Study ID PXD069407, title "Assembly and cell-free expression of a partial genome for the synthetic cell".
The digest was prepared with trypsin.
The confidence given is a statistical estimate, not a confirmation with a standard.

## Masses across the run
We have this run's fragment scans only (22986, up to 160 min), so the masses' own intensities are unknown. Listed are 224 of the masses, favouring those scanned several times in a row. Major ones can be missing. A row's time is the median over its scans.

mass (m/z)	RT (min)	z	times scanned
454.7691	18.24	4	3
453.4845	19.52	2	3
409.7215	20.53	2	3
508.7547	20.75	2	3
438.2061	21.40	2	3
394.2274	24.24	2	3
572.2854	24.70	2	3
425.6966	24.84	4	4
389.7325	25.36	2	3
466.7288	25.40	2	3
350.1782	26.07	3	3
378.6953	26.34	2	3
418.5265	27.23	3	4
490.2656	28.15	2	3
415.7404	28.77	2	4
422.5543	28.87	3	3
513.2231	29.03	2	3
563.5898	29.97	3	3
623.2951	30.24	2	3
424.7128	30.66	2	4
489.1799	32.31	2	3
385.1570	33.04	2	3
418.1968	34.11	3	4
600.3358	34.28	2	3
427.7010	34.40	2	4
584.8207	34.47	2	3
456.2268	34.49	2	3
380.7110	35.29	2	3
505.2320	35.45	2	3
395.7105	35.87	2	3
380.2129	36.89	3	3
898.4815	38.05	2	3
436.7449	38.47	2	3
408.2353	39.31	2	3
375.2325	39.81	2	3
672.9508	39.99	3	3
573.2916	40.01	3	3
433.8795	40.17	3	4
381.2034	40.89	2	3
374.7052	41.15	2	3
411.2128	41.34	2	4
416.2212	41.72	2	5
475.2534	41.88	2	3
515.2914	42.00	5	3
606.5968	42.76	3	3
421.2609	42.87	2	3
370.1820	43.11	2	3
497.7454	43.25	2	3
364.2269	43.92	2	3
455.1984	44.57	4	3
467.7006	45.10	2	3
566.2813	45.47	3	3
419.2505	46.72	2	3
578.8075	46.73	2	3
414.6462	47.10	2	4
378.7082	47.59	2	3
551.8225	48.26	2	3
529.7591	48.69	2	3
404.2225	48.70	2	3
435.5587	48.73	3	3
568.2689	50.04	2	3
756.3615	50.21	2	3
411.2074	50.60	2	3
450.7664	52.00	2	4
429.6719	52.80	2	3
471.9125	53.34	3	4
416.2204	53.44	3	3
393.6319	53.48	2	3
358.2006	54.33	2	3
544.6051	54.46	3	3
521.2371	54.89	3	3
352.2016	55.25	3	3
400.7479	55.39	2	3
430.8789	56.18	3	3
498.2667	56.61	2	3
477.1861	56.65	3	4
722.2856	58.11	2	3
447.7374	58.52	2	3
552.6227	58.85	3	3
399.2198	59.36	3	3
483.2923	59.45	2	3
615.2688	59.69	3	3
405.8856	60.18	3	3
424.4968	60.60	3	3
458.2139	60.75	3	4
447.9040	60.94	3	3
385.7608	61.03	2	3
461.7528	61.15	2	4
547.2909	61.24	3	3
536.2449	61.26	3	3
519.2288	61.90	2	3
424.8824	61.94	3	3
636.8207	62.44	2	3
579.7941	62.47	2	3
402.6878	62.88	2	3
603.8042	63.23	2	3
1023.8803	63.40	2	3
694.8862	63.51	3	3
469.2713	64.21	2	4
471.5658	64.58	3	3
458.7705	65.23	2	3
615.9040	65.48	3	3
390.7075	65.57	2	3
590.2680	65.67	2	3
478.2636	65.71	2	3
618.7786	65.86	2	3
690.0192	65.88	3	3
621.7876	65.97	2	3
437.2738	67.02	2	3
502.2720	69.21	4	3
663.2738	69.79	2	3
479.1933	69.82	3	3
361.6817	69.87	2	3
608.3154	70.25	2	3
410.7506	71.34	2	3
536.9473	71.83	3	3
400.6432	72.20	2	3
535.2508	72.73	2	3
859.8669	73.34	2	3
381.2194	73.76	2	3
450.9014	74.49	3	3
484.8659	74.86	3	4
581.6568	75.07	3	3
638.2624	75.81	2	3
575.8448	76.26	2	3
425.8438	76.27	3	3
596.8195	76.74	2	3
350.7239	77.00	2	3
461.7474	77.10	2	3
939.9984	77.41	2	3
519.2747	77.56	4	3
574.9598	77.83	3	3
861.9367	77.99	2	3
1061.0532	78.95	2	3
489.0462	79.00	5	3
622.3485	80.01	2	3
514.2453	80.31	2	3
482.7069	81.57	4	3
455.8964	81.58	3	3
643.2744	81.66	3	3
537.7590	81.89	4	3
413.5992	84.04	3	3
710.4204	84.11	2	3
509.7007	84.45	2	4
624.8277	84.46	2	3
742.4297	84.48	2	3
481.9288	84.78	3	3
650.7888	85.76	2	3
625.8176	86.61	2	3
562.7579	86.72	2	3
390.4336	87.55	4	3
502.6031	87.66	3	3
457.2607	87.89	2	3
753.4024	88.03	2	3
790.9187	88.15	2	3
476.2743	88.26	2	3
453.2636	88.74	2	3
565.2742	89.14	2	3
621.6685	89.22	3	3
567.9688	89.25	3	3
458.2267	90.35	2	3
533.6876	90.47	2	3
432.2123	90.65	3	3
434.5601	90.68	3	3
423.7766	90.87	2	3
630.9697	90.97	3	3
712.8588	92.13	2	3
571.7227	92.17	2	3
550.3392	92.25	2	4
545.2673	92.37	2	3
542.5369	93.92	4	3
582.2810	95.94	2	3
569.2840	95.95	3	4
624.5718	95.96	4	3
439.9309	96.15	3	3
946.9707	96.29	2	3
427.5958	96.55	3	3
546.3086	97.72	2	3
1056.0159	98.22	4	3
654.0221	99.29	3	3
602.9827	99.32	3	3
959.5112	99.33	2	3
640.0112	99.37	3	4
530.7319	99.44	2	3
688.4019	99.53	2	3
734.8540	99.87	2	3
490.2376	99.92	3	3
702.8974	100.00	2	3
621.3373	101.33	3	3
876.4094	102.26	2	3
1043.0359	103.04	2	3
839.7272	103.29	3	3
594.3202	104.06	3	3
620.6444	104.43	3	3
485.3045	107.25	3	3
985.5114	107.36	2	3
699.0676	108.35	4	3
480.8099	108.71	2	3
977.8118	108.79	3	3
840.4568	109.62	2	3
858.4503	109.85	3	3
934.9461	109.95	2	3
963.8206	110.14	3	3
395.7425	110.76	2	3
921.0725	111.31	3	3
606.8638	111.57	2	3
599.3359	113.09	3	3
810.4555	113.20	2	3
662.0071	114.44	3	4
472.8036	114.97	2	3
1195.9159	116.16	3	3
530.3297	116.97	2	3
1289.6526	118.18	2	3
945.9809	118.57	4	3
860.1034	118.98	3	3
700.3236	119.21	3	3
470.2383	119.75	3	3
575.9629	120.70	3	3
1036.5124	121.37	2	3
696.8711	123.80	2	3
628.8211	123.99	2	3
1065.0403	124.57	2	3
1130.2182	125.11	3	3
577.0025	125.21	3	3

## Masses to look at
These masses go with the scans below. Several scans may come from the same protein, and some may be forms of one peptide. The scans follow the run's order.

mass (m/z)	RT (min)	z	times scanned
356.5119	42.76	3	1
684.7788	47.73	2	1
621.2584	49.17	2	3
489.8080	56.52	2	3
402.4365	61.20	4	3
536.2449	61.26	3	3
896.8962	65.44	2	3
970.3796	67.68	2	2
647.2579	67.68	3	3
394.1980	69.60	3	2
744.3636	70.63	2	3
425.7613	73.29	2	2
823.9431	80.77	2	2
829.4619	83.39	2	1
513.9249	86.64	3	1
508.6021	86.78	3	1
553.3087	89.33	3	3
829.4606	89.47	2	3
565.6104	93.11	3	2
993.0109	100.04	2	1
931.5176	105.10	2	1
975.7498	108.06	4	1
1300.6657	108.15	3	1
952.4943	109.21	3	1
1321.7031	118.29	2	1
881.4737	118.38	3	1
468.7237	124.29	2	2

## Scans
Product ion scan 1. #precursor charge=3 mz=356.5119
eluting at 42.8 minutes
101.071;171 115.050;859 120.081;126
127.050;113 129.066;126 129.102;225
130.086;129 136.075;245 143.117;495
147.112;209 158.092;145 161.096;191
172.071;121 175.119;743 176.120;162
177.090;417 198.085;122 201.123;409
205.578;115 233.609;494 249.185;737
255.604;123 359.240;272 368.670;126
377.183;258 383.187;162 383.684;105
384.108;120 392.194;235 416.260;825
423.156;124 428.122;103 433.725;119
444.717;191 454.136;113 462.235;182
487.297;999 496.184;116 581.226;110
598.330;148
Best match: EQHEGAQIR
How sure: fairly high
Peak labels: y4 = 487.297, y3 = 416.260, y1 = 175.119, immonium Q = 101.071, y1 13C = 176.120, y1-17 = 158.092, b3^2+ = 198.085, b5 = 581.226

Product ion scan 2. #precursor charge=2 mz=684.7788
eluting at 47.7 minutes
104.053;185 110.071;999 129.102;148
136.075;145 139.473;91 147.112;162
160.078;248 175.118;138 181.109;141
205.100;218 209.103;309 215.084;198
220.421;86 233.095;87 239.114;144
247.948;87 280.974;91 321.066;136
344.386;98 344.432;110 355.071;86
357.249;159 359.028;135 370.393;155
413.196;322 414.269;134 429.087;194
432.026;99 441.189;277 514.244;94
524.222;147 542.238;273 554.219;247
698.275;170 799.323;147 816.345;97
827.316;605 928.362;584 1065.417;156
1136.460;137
Best match: MTAHTPC[Glutathione]FR
How sure: fairly high
Peak labels: immonium H = 110.071, y4 = 827.316, y5 = 928.362, a4 = 413.196, internal AH = 209.103, b4 = 441.189, b5 = 542.238, a2 = 205.100, b2-18 = 215.084, immonium M = 104.053, y6 = 1065.417, b5-18 = 524.222, internal HT = 239.114, internal AH-28 = 181.109, y1 = 175.118, y7 = 1136.460, a5 = 514.244, b2 = 233.095

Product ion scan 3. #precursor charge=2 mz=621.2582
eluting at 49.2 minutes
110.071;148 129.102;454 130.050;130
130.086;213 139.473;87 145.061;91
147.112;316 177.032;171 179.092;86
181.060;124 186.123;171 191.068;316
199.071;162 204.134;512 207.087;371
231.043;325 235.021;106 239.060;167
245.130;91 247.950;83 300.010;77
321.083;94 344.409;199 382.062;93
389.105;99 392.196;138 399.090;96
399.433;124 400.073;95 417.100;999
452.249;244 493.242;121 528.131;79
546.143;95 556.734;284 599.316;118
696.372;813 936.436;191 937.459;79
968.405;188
Best match: C[Glutathione]HPFFTGK
How sure: fairly high
Peak labels: y6 = 696.372, y2 = 204.134, y1-18 = 129.102, y1 = 147.112, y4 = 452.249, y1-17 = 130.086, y2-18 = 186.123, immonium H = 110.071, internal PFF = 392.196, internal PFFT = 493.242, y5 = 599.316, b2 = 546.143, b2-18 = 528.131

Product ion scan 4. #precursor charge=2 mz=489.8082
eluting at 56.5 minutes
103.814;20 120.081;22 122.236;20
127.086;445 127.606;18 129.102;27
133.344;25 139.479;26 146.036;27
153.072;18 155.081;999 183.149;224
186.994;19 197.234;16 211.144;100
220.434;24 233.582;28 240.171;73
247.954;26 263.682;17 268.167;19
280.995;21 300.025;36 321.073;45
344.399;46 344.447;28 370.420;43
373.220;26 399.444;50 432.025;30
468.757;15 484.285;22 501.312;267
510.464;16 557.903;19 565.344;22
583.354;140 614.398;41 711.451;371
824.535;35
Best match: GPIPLPTRK
How sure: high
Peak labels: b2 = 155.081, a2 = 127.086, y6 = 711.451, y4 = 501.312, internal PI-28 = 183.149, internal PI = 211.144, a3 = 240.171, y5 = 614.398, y7 = 824.535, y1-18 = 129.102, y4-17 = 484.285, internal PLPTR = 565.344, b3 = 268.167

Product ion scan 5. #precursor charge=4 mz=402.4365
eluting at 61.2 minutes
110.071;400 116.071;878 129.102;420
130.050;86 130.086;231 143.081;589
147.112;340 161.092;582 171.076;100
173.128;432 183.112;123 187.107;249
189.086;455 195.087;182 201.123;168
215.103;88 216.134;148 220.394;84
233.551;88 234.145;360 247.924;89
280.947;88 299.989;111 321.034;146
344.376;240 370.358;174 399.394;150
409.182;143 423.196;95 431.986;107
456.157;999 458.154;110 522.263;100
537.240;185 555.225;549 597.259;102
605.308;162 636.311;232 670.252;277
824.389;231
Best match: STVGHDLNLDVC[Cysteinyl]SK
How sure: fairly high
Peak labels: y3 = 456.157, a2 = 161.092, y4 = 555.225, b2 = 189.086, internal TV-28 = 173.128, y1-18 = 129.102, immonium H = 110.071, y2 = 234.145, y1 = 147.112, y5 = 670.252, internal DV-28 = 187.107, y1-17 = 130.086, b8 = 824.389, internal GH = 195.087, internal TV = 201.123, y2-18 = 216.134, internal VGHD = 409.182, internal TV-18 = 183.112, b6 = 597.259, b2-18 = 171.076, internal GHDL = 423.196, internal DV = 215.103

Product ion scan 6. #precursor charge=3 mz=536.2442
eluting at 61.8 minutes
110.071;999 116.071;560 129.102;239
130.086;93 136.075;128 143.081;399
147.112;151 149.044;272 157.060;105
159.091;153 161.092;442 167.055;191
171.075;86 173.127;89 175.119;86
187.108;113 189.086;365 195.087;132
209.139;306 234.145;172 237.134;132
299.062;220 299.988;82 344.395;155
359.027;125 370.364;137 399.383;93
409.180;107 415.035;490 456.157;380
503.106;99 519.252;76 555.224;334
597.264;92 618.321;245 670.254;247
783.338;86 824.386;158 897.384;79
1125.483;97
Same neutral mass as scan 5, at another charge. The peaks in common include that scan's b2, b6, b8, y1, y2, y3, y4 and y5.
Best match: STVGHDLNLDVC[Cysteinyl]SK
How sure: fairly high
Peak labels: immonium H = 110.071, a2 = 161.092, y3 = 456.157, b2 = 189.086, y4 = 555.224, y5 = 670.254, y1-18 = 129.102, y2 = 234.145, b8 = 824.386, y1 = 147.112, internal GH = 195.087, internal VGHD = 409.180, y9 = 1125.483, y1-17 = 130.086, b6 = 597.264, y6 = 783.338, b2-18 = 171.075, y7 = 897.384

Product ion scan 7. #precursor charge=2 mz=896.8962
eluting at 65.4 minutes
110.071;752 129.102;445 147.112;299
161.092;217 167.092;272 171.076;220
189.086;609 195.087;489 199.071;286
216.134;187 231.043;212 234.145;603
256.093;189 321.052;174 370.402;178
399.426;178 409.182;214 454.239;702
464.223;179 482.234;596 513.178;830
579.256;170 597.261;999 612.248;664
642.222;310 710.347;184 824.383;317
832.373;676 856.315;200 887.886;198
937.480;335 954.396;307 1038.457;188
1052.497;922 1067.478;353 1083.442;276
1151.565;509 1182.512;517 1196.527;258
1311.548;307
Against scan 5, this peptide measures about 186.06 Da heavier. Shared peaks include scan 5's b2, b6, b8, y1 and y2. Shifted by that mass: that scan's y3 to 642.222, y5 to 856.315.
Best match: STVGHDLNLDVC[Glutathione]SK
How sure: fairly high
Peak labels: b6 = 597.261, b10 = 1052.497, immonium H = 110.071, a5 = 454.239, b2 = 189.086, y2 = 234.145, b5 = 482.234, b11 = 1151.565, internal GH = 195.087, y1-18 = 129.102, b9 = 937.480, b8 = 824.383, y3 = 642.222, y9 = 1311.548, y1 = 147.112, y7 = 1083.442, internal GH-28 = 167.092, y8 = 1196.527, b2-18 = 171.076, a2 = 161.092, internal VGHD = 409.182, y5 = 856.315, p-18^2+ = 887.886, y2-18 = 216.134, b7 = 710.347, b5-18 = 464.223, b6-18 = 579.256

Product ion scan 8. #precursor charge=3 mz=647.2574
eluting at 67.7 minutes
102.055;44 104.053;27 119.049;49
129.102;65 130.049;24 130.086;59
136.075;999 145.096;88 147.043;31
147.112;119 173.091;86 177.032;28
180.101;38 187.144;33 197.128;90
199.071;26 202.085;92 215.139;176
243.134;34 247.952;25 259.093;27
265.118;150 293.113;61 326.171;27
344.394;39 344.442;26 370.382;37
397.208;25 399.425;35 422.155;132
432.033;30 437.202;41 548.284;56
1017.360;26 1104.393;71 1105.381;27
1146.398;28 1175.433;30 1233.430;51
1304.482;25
Best match: YEEITASC[Glutathione]SCGNVMK
How sure: fairly high
Peak labels: immonium Y = 136.075, internal IT = 215.139, a2 = 265.118, b3 = 422.155, y1 = 147.112, internal IT-18 = 197.128, internal TA-28 = 145.096, internal TA = 173.091, y1-18 = 129.102, b2 = 293.113, y1-17 = 130.086, y5 = 548.284, y9 = 1233.430, immonium E = 102.055, internal EI = 243.134, internal IT-28 = 187.144, y8 = 1146.398, immonium M = 104.053, internal EE = 259.093, y10 = 1304.482

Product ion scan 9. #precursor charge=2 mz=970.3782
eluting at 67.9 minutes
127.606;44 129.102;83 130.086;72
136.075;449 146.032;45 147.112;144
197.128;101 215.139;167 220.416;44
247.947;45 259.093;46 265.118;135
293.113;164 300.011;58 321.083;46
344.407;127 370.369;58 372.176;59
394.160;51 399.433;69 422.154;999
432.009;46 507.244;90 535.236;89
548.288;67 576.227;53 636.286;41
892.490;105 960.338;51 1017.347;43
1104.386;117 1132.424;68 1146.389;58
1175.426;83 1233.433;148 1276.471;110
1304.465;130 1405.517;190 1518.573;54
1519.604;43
Same neutral mass as scan 8, at another charge and at about the same time. Recurring here: scan 8's b2, b3, y1, y5, y8, y9 and y10.
Best match: YEEITASC[Glutathione]SCGNVMK
How sure: fairly high
Peak labels: b3 = 422.154, immonium Y = 136.075, y11 = 1405.517, internal IT = 215.139, b2 = 293.113, y9 = 1233.433, y1 = 147.112, a2 = 265.118, y10 = 1304.465, internal IT-18 = 197.128, a4 = 507.244, b4 = 535.236, y1-18 = 129.102, y1-17 = 130.086, y5 = 548.288, internal EEI = 372.176, y8 = 1146.389, a3 = 394.160, internal EE = 259.093, b5 = 636.286

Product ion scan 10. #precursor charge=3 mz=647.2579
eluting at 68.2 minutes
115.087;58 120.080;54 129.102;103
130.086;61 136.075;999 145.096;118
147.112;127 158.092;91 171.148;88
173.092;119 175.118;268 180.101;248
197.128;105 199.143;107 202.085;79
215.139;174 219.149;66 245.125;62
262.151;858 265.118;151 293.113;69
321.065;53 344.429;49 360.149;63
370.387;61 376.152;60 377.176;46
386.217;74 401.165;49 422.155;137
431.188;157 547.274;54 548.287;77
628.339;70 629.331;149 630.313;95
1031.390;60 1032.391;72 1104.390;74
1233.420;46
Best match: YEEITASC[Glutathione]SCGNVMK
How sure: very low
Peak labels: immonium Y = 136.075, a2 = 265.118, b3 = 422.155, y1 = 147.112, y1-18 = 129.102, y5 = 548.287, b2 = 293.113, y1-17 = 130.086, y9 = 1233.420

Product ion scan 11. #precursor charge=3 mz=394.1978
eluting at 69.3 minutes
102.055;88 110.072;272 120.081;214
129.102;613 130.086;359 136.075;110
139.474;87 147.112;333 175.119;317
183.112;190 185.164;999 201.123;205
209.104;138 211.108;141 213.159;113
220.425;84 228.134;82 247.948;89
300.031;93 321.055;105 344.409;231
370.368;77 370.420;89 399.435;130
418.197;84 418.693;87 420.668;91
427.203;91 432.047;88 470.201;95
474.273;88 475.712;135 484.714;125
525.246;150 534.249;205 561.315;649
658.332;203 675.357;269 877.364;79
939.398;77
Best match: LVDIVEPTEK with a calcium ion in place of two protons (+37.947 Da) (unlocalised)
How sure: low
Peak labels: a2 = 185.164, y1-18 = 129.102, y1-17 = 130.086, y1 = 147.112, y9^2+ = 534.249, y9-18^2+ = 525.246, y8-18^2+ = 475.712, y8^2+ = 484.714, b2 = 213.159, y7^2+ = 427.203, immonium E = 102.055, y7-18^2+ = 418.197

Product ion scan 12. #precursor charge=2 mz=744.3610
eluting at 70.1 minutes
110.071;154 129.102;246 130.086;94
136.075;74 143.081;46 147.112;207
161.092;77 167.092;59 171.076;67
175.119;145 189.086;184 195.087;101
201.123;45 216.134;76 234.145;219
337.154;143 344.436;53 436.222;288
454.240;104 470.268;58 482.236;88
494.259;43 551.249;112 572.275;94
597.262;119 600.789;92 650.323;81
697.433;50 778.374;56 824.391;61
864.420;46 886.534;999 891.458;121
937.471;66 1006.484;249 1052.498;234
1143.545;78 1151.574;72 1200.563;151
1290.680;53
Compared with scan 6, the neutral mass is about 119.00 Da lighter. Shared peaks include scan 6's b2, b6, b8, y1 and y2. Shifted by that mass: scan 6's y3 to 337.154, y4 to 436.222, y5 to 551.249, y7 to 778.374, y9 to 1006.484.
Best match: STVGHDLNLDVCSK
How sure: high
Peak labels: y4 = 436.222, y9 = 1006.484, y1-18 = 129.102, b10 = 1052.498, y2 = 234.145, y1 = 147.112, b2 = 189.086, immonium H = 110.071, y11 = 1200.563, y3 = 337.154, y8 = 891.458, b6 = 597.262, y5 = 551.249, a5 = 454.240, internal GH = 195.087, y1-17 = 130.086, y10^2+ = 572.275, y11^2+ = 600.789, b5 = 482.236, y12^2+ = 650.323, y10 = 1143.545, a2 = 161.092, y2-18 = 216.134, b11 = 1151.574, b2-18 = 171.076, b9 = 937.471, b8 = 824.391, internal GH-28 = 167.092, y7 = 778.374, internal TV = 201.123

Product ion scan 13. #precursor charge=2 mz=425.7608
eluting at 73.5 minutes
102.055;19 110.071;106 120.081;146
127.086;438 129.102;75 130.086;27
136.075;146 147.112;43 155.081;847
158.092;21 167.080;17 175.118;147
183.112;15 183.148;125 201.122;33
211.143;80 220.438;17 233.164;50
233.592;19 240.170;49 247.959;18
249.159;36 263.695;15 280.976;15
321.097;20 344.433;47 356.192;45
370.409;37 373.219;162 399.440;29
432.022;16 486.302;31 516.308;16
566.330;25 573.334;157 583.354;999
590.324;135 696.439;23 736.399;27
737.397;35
Relative to scan 4, this peptide measures about 128.09 Da lighter. The peaks in common include that scan's b2. Moved by the same mass: scan 4's y4 to 373.219 (y3 here), y5 to 486.302 (y4 here), y6 to 583.354 (y5 here), y7 to 696.439 (y6 here).
Best match: GPIPLPTR
How sure: high
Peak labels: y5 = 583.354, b2 = 155.081, a2 = 127.086, y3 = 373.219, y1 = 175.118, internal PI-28 = 183.148, internal PI = 211.143, a3 = 240.170, y3-17 = 356.192, y4 = 486.302, y5-17 = 566.330, y6 = 696.439, y1-17 = 158.092

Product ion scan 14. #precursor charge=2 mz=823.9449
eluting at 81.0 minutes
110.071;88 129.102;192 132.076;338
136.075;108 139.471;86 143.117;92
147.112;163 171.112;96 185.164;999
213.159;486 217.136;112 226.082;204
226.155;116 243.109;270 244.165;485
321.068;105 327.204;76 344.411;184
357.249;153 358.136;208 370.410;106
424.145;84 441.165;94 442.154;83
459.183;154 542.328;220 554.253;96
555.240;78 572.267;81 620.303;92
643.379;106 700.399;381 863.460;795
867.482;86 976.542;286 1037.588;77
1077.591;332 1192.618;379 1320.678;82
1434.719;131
Best match: LVNQDTLYGTGQLPK
How sure: high
Peak labels: a2 = 185.164, y8 = 863.460, b2 = 213.159, y2 = 244.165, y7 = 700.399, y11 = 1192.618, y10 = 1077.591, y9 = 976.542, internal NQ = 243.109, y5 = 542.328, internal NQD = 358.136, y1-18 = 129.102, y1 = 147.112, internal NQDT = 459.183, y3 = 357.249, y13 = 1434.719, y2-18 = 226.155, immonium Y = 136.075, y6 = 643.379, y12 = 1320.678, b3 = 327.204

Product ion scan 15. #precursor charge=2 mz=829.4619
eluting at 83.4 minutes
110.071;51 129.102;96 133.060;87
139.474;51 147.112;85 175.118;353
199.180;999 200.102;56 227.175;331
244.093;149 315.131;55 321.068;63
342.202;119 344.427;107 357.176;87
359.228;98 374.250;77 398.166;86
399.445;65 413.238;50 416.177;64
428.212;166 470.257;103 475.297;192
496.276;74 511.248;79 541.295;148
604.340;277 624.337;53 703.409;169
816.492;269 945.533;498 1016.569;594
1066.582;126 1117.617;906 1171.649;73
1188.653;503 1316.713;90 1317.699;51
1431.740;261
Best match: LIDQATAEIVETAKR
How sure: high
Peak labels: a2 = 199.180, y10 = 1117.617, y9 = 1016.569, y11 = 1188.653, y8 = 945.533, y1 = 175.118, b2 = 227.175, y5 = 604.340, y7 = 816.492, y13 = 1431.740, y4 = 475.297, y6 = 703.409, internal IDQA = 428.212, internal DQ = 244.093, b5 = 541.295, b3 = 342.202, b4 = 470.257, y12 = 1316.713, internal IDQ = 357.176, y3 = 374.250, internal DQAT = 416.177, internal QA = 200.102, internal DQA = 315.131, b6-18 = 624.337, internal AEIV = 413.238

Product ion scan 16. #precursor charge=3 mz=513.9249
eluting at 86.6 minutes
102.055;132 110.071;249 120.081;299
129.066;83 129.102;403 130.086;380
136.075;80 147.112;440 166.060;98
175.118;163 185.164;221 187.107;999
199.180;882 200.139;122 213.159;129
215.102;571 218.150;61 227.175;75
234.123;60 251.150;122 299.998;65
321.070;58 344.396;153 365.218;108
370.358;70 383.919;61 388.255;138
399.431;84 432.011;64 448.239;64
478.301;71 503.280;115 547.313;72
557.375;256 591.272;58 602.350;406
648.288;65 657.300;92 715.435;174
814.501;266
Best match: LIDQATAEIVETAK plus a calcium ion in place of two protons (+37.947 Da), site not determined
How sure: low
Peak labels: a2 = 199.180, y1 = 147.112, y1-18 = 129.102, y1-17 = 130.086, immonium E = 102.055, y2-18 = 200.139, y12^2+ = 657.300, b2 = 227.175, y5 = 547.313, y12-18^2+ = 648.288, y4 = 448.239, y2 = 218.150, y11-17^2+ = 591.272

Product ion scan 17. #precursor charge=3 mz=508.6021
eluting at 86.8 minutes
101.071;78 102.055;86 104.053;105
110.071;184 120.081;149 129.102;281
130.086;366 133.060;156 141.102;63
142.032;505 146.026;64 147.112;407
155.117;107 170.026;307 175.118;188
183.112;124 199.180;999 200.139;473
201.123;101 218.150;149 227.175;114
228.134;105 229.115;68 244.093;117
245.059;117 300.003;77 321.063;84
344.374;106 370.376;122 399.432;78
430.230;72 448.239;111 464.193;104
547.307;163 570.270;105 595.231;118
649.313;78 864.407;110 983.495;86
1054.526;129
Compared with scan 15, the neutral mass is about 134.12 Da lighter. Recurring here: scan 15's b2. Moved by the same mass: that scan's y10 to 983.495 (y9 here), y11 to 1054.526 (y10 here).
Best match: LIDQATAEIVETAK with a sodium ion in place of a proton (+21.982 Da) (unlocalised)
How sure: fairly high
Peak labels: a2 = 199.180, y2-18 = 200.139, y1 = 147.112, y1-17 = 130.086, y1-18 = 129.102, y5 = 547.307, y2 = 218.150, y10 = 1054.526, internal DQ = 244.093, b2 = 227.175, y4 = 448.239, b8 = 864.407, y2-17 = 201.123, immonium E = 102.055, y9 = 983.495, immonium Q = 101.071, y12^2+ = 649.313, y4-18 = 430.230

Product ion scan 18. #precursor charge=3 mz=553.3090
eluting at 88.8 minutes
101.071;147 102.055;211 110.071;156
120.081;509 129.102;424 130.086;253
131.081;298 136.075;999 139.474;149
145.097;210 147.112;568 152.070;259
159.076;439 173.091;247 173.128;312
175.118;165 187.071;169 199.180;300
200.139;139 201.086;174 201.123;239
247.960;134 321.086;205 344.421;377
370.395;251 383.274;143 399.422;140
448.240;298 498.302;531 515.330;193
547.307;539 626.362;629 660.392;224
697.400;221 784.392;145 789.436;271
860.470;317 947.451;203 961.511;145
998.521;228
Relative to scan 17, the neutral mass is about 134.12 Da heavier. Recurring here: that scan's y1, y4 and y5. Moved by the same mass: that scan's b8 to 998.521 (b9 here).
Best match: RLIDQATAEIVETAK
How sure: high
Peak labels: b5 = 626.362, y1 = 147.112, y5 = 547.307, b4 = 498.302, y1-18 = 129.102, y8 = 860.470, y4 = 448.240, y7 = 789.436, y1-17 = 130.086, y2-17 = 201.123, b9 = 998.521, y6 = 660.392, b6 = 697.400, immonium E = 102.055, immonium Q = 101.071, y9 = 961.511, b3 = 383.274, y2-18 = 200.139

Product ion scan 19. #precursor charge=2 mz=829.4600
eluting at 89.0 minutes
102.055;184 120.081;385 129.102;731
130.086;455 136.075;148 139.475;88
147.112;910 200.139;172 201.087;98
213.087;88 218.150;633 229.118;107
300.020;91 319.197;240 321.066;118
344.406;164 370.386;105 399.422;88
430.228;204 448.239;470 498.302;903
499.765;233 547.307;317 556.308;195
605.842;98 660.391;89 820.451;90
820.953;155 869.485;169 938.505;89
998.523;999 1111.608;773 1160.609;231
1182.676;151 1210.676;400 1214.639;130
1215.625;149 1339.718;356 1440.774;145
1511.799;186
Same neutral mass as scan 18, at another charge and at about the same time. Recurring here: scan 18's b4, b9, y1, y4, y5 and y6.
Best match: RLIDQATAEIVETAK
How sure: high
Peak labels: b9 = 998.523, y1 = 147.112, b4 = 498.302, b10 = 1111.608, y1-18 = 129.102, y2 = 218.150, y4 = 448.239, y1-17 = 130.086, b11 = 1210.676, b12 = 1339.718, y5 = 547.307, y3 = 319.197, b9^2+ = 499.765, y11 = 1160.609, y4-18 = 430.228, b10^2+ = 556.308, b14 = 1511.799, immonium E = 102.055, y2-18 = 200.139, b8 = 869.485, p-18^2+ 13C = 820.953, a11 = 1182.676, b13 = 1440.774, internal ID = 229.118, internal AE = 201.087, b11^2+ = 605.842, p-18^2+ = 820.451, y6 = 660.391

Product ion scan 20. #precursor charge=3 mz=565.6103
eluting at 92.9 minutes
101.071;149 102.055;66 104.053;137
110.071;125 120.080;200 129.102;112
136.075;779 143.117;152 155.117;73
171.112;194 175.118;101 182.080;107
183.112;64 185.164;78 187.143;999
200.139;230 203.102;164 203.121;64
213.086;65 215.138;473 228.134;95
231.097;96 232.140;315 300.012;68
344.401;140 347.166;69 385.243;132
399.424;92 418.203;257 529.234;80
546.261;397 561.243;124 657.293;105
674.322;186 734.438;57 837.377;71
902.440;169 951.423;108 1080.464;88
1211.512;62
Best match: TLVAVMENYQQADGR
How sure: high
Peak labels: a2 = 187.143, immonium Y = 136.075, b2 = 215.138, y5 = 546.261, y2 = 232.140, y4 = 418.203, internal VA = 171.112, y6 = 674.322, internal VA-28 = 143.117, immonium Q = 101.071, immonium M = 104.053, b4 = 385.243, y8 = 951.423, y6-17 = 657.293, y1 = 175.118, y9 = 1080.464, y5-17 = 529.234, y7 = 837.377, y3 = 347.166, immonium E = 102.055, y10 = 1211.512

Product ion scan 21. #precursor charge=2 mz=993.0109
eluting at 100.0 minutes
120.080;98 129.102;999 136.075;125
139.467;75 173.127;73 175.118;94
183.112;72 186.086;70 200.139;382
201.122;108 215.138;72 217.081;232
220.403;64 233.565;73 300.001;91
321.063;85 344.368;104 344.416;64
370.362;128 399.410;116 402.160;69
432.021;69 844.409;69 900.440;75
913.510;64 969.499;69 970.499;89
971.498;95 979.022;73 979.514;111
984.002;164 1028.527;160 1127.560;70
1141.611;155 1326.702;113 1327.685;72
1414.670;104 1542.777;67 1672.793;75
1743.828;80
Best match: ELSINDEVIKLTAFEYT
How sure: low
Peak labels: p-18^2+ = 984.002, b10 = 1141.611, immonium Y = 136.075, immonium F = 120.080, b8 = 900.440, a2 = 215.138, y7 = 844.409, y13 = 1542.777

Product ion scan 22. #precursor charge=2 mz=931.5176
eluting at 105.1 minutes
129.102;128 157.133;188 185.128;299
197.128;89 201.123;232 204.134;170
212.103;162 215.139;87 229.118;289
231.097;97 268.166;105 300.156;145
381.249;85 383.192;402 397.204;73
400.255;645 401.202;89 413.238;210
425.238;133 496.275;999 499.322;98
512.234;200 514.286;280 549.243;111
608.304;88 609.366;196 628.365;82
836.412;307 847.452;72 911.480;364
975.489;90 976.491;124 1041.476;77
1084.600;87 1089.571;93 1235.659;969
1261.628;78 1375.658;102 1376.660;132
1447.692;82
Best match: DIALTIPNLPADEVPVGK
How sure: high
Peak labels: b5-18 = 496.275, y12 = 1235.659, y4 = 400.255, y9 = 911.480, internal IA = 185.128, b2 = 229.118, b5 = 514.286, a2 = 201.123, b4 = 413.238, internal PADEV = 512.234, internal IA-28 = 157.133, y2 = 204.134, internal PN = 212.103, b3 = 300.156, internal EVPV = 425.238, y1-18 = 129.102, y5 = 499.322, internal VP = 197.128, internal PNLPAD = 608.304, internal LT = 215.139, y6 = 628.365, internal LPAD = 397.204

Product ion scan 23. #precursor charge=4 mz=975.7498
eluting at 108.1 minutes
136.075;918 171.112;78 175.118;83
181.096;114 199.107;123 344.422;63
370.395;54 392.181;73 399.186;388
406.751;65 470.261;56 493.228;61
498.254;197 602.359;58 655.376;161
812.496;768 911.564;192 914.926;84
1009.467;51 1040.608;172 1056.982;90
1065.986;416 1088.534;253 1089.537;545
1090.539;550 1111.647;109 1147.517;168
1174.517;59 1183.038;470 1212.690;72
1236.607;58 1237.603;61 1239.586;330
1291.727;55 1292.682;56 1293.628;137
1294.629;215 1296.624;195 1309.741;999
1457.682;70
Best match: FAGDLFHTRPLEEEADTSNYALIPTAEVPLTNLVR
How sure: fairly high
Peak labels: y12 = 1309.741, immonium Y = 136.075, y7 = 812.496, b21^2+ = 1183.038, b19^2+ = 1065.986, internal PTAE = 399.186, b22^2+ = 1239.586, internal PTAEV = 498.254, y8 = 911.564, y9 = 1040.608, b20^2+ = 1147.517, y12^2+ = 655.376, internal PT = 199.107, internal PT-18 = 181.096, y10 = 1111.647, b19-18^2+ = 1056.982, b16^2+ = 914.926, y1 = 175.118, internal PT-28 = 171.112, y11 = 1212.690, y7^2+ = 406.751, b21-17^2+ = 1174.517, y5 = 602.359, y12-18 = 1291.727

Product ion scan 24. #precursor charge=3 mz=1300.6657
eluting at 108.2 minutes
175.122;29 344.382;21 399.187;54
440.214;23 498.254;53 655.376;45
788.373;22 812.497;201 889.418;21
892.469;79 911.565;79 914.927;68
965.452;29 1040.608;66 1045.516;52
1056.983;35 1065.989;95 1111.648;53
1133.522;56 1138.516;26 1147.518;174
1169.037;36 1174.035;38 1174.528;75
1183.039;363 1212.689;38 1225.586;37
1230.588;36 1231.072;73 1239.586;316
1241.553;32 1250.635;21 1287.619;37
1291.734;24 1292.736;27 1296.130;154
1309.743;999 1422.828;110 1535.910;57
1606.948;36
The same neutral mass as scan 23, in a different charge state and at about the same time. The peaks in common include scan 23's b22^2+, y7, y8, y9, y10, y11, y12 and y12^2+.
Best match: FAGDLFHTRPLEEEADTSNYALIPTAEVPLTNLVR
How sure: fairly high
Peak labels: y12 = 1309.743, b21^2+ = 1183.039, b22^2+ = 1239.586, y7 = 812.497, b20^2+ = 1147.518, b23^2+ = 1296.130, y13 = 1422.828, b19^2+ = 1065.989, y8 = 911.565, b21-17^2+ = 1174.528, b22-17^2+ = 1231.072, b16^2+ = 914.927, y9 = 1040.608, y14 = 1535.910, internal PTAE = 399.187, y10 = 1111.648, internal PTAEV = 498.254, b9 = 1045.516, y12^2+ = 655.376, y11 = 1212.689, b21-18^2+ = 1174.035, b23-17^2+ = 1287.619, y15 = 1606.948, b19-18^2+ = 1056.983, b17^2+ = 965.452, y12-18 13C = 1292.736, b20-18^2+ = 1138.516, y12-18 = 1291.734, b7 = 788.373, b8 = 889.418

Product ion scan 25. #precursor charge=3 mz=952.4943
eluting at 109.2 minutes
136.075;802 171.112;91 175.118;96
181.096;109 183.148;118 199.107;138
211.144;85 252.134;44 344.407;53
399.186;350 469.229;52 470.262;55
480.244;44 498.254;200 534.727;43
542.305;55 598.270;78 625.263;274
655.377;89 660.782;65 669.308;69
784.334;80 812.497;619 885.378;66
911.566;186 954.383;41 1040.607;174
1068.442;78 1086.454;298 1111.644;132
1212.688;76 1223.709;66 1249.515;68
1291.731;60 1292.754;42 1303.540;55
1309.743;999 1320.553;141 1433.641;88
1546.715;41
Against scan 23, the neutral mass is about 1044.51 Da lighter. The peaks in common include that scan's y1, y7, y8, y9, y10, y11, y12 and y12^2+.
Best match: PLEEEADTSNYALIPTAEVPLTNLVR
How sure: high
Peak labels: y12 = 1309.743, immonium Y = 136.075, y7 = 812.497, internal PTAE = 399.186, b10 = 1086.454, internal PTAEV = 498.254, y8 = 911.566, y9 = 1040.607, b12 = 1320.553, internal PT = 199.107, y10 = 1111.644, a2 = 183.148, internal PT-18 = 181.096, y1 = 175.118, internal PT-28 = 171.112, y12^2+ = 655.377, b13 = 1433.641, b2 = 211.144, b7 = 784.334, b5 = 598.270, b10-18 = 1068.442, y11 = 1212.688, b6 = 669.308, b11 = 1249.515, b8 = 885.378, y12-18 = 1291.731, b12-17 = 1303.540, b4 = 469.229, b14 = 1546.715

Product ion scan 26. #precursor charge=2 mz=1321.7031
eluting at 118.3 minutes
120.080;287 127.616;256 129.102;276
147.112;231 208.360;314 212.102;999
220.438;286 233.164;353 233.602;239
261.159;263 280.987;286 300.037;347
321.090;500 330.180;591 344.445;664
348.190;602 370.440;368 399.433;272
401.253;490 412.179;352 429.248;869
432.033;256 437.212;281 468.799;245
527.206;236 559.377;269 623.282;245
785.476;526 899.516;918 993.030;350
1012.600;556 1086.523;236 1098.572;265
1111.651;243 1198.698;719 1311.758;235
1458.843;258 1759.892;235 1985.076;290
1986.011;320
Best match: LFSVPNPGAADDFLSVINPESLVIK
How sure: high
Peak labels: internal PN = 212.102, y8 = 899.516, b4-18 = 429.248, y11 = 1198.698, b3 = 348.190, b3-18 = 330.180, y9 = 1012.600, y7 = 785.476, a2 = 233.164, internal PGAAD = 412.179, y19^2+ = 993.030, y19 = 1985.076, immonium F = 120.080, internal PNPGA = 437.212, y1-18 = 129.102, y5 = 559.377, y21^2+ = 1098.572, b2 = 261.159, y13 = 1458.843, y10 = 1111.651, internal PGAADD = 527.206, y1 = 147.112

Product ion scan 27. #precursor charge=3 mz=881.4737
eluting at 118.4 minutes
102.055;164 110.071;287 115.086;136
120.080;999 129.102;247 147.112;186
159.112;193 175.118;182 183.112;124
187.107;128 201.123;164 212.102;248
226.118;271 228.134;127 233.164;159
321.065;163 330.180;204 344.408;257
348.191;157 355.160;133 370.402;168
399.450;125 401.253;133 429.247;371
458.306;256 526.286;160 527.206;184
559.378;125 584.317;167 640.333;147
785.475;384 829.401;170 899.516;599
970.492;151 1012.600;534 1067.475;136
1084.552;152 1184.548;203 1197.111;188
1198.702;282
The same neutral mass as scan 26, in a different charge state and at about the same time. Shared peaks include that scan's b3, y1, y5, y7, y8, y9 and y11.
Best match: LFSVPNPGAADDFLSVINPESLVIK
How sure: fairly high
Peak labels: immonium F = 120.080, y8 = 899.516, y9 = 1012.600, y7 = 785.475, b4-18 = 429.247, y11 = 1198.702, internal PGA = 226.118, internal PN = 212.102, y1-18 = 129.102, b3-18 = 330.180, b12 = 1184.548, internal SV-28 = 159.112, y1 = 147.112, internal PGAADD = 527.206, immonium E = 102.055, internal LS = 201.123, internal PESLV = 526.286, a2 = 233.164, b3 = 348.191, internal SV = 187.107, internal IN = 228.134, y5 = 559.378, internal LS-18 = 183.112

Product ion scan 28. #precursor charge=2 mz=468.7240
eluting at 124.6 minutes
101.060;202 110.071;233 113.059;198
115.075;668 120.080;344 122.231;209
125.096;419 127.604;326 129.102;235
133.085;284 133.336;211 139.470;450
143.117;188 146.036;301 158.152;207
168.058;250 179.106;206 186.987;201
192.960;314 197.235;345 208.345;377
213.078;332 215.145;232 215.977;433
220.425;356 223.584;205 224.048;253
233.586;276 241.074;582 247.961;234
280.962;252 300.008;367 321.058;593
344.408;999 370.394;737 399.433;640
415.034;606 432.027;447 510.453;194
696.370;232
Best match: CHPFFTGK
How sure: low
Peak labels: b2 = 241.074, immonium F = 120.080, a2 = 213.078, y1-18 = 129.102, immonium H = 110.071, y6 = 696.370

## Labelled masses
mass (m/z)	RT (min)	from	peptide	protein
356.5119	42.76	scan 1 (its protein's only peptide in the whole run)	EQHEGAQIR	Inovirus Gp2 family protein (A0A0H3JDJ9) (rests on one peptide)
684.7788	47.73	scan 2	MTAHTPC[Glutathione]FR	serS
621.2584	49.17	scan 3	C[Glutathione]HPFFTGK	rpmE
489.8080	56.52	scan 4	GPIPLPTRK	rpsJ
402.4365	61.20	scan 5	STVGHDLNLDVC[Cysteinyl]SK	rpmE
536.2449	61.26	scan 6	STVGHDLNLDVC[Cysteinyl]SK	rpmE
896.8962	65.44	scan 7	STVGHDLNLDVC[Glutathione]SK	rpmE
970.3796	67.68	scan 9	YEEITASC[Glutathione]SCGNVMK	rpmE
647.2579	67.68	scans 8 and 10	YEEITASC[Glutathione]SCGNVMK	rpmE
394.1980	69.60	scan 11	LVDIVEPTEK with a calcium ion in place of two protons (+37.947 Da) (unlocalised) (only a guess)	rpsJ, if the peptide is right
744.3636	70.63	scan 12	STVGHDLNLDVCSK	rpmE
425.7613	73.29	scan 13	GPIPLPTR	rpsJ
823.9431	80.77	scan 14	LVNQDTLYGTGQLPK	serS
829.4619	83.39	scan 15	LIDQATAEIVETAKR	rpsJ
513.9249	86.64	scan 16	LIDQATAEIVETAK, carrying a calcium ion in place of two protons (+37.947 Da) at an undetermined site (only a guess)	rpsJ, if the peptide is right
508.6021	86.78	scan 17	LIDQATAEIVETAK with a sodium ion in place of a proton (+21.982 Da); the site is not settled	rpsJ
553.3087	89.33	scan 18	RLIDQATAEIVETAK	rpsJ
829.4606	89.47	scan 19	RLIDQATAEIVETAK	rpsJ
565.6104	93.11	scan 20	TLVAVMENYQQADGR	serS
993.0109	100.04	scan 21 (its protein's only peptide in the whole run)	ELSINDEVIKLTAFEYT (only a guess)	phoP, if the peptide is right (rests on one peptide)
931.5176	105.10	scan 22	DIALTIPNLPADEVPVGK	serS
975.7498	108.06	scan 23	FAGDLFHTRPLEEEADTSNYALIPTAEVPLTNLVR	serS
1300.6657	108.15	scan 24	FAGDLFHTRPLEEEADTSNYALIPTAEVPLTNLVR	serS
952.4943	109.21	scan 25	PLEEEADTSNYALIPTAEVPLTNLVR	serS
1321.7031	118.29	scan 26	LFSVPNPGAADDFLSVINPESLVIK	glnS
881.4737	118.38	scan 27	LFSVPNPGAADDFLSVINPESLVIK	glnS
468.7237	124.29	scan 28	CHPFFTGK (uncertain)	rpmE, if the peptide is right

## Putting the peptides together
- Scans 2, 14, 20, 22, 23, 24 and 25: 6 peptides of Serine--tRNA ligase (serS, P0A8L3, Escherichia coli). These scans cover residues 98-115, 198-247, 260-268 and 398-412 of its 430 residues.
- Scans 3, 5, 6, 7, 8, 9 and 12: 3 peptides of Large ribosomal subunit protein bL31 (rpmE, P0A7N0, Escherichia coli). These scans cover residues 9-23 and 26-47 of its 70 residues. Scans 10 and 28 may belong here too.
- Scans 4, 13, 15, 17, 18 and 19: 5 peptides of Small ribosomal subunit protein uS10 (rpsJ, P0A7R7, Escherichia coli). These scans cover residues 16-31 and 38-46 of its 103 residues. Scans 11 and 16 may belong here too.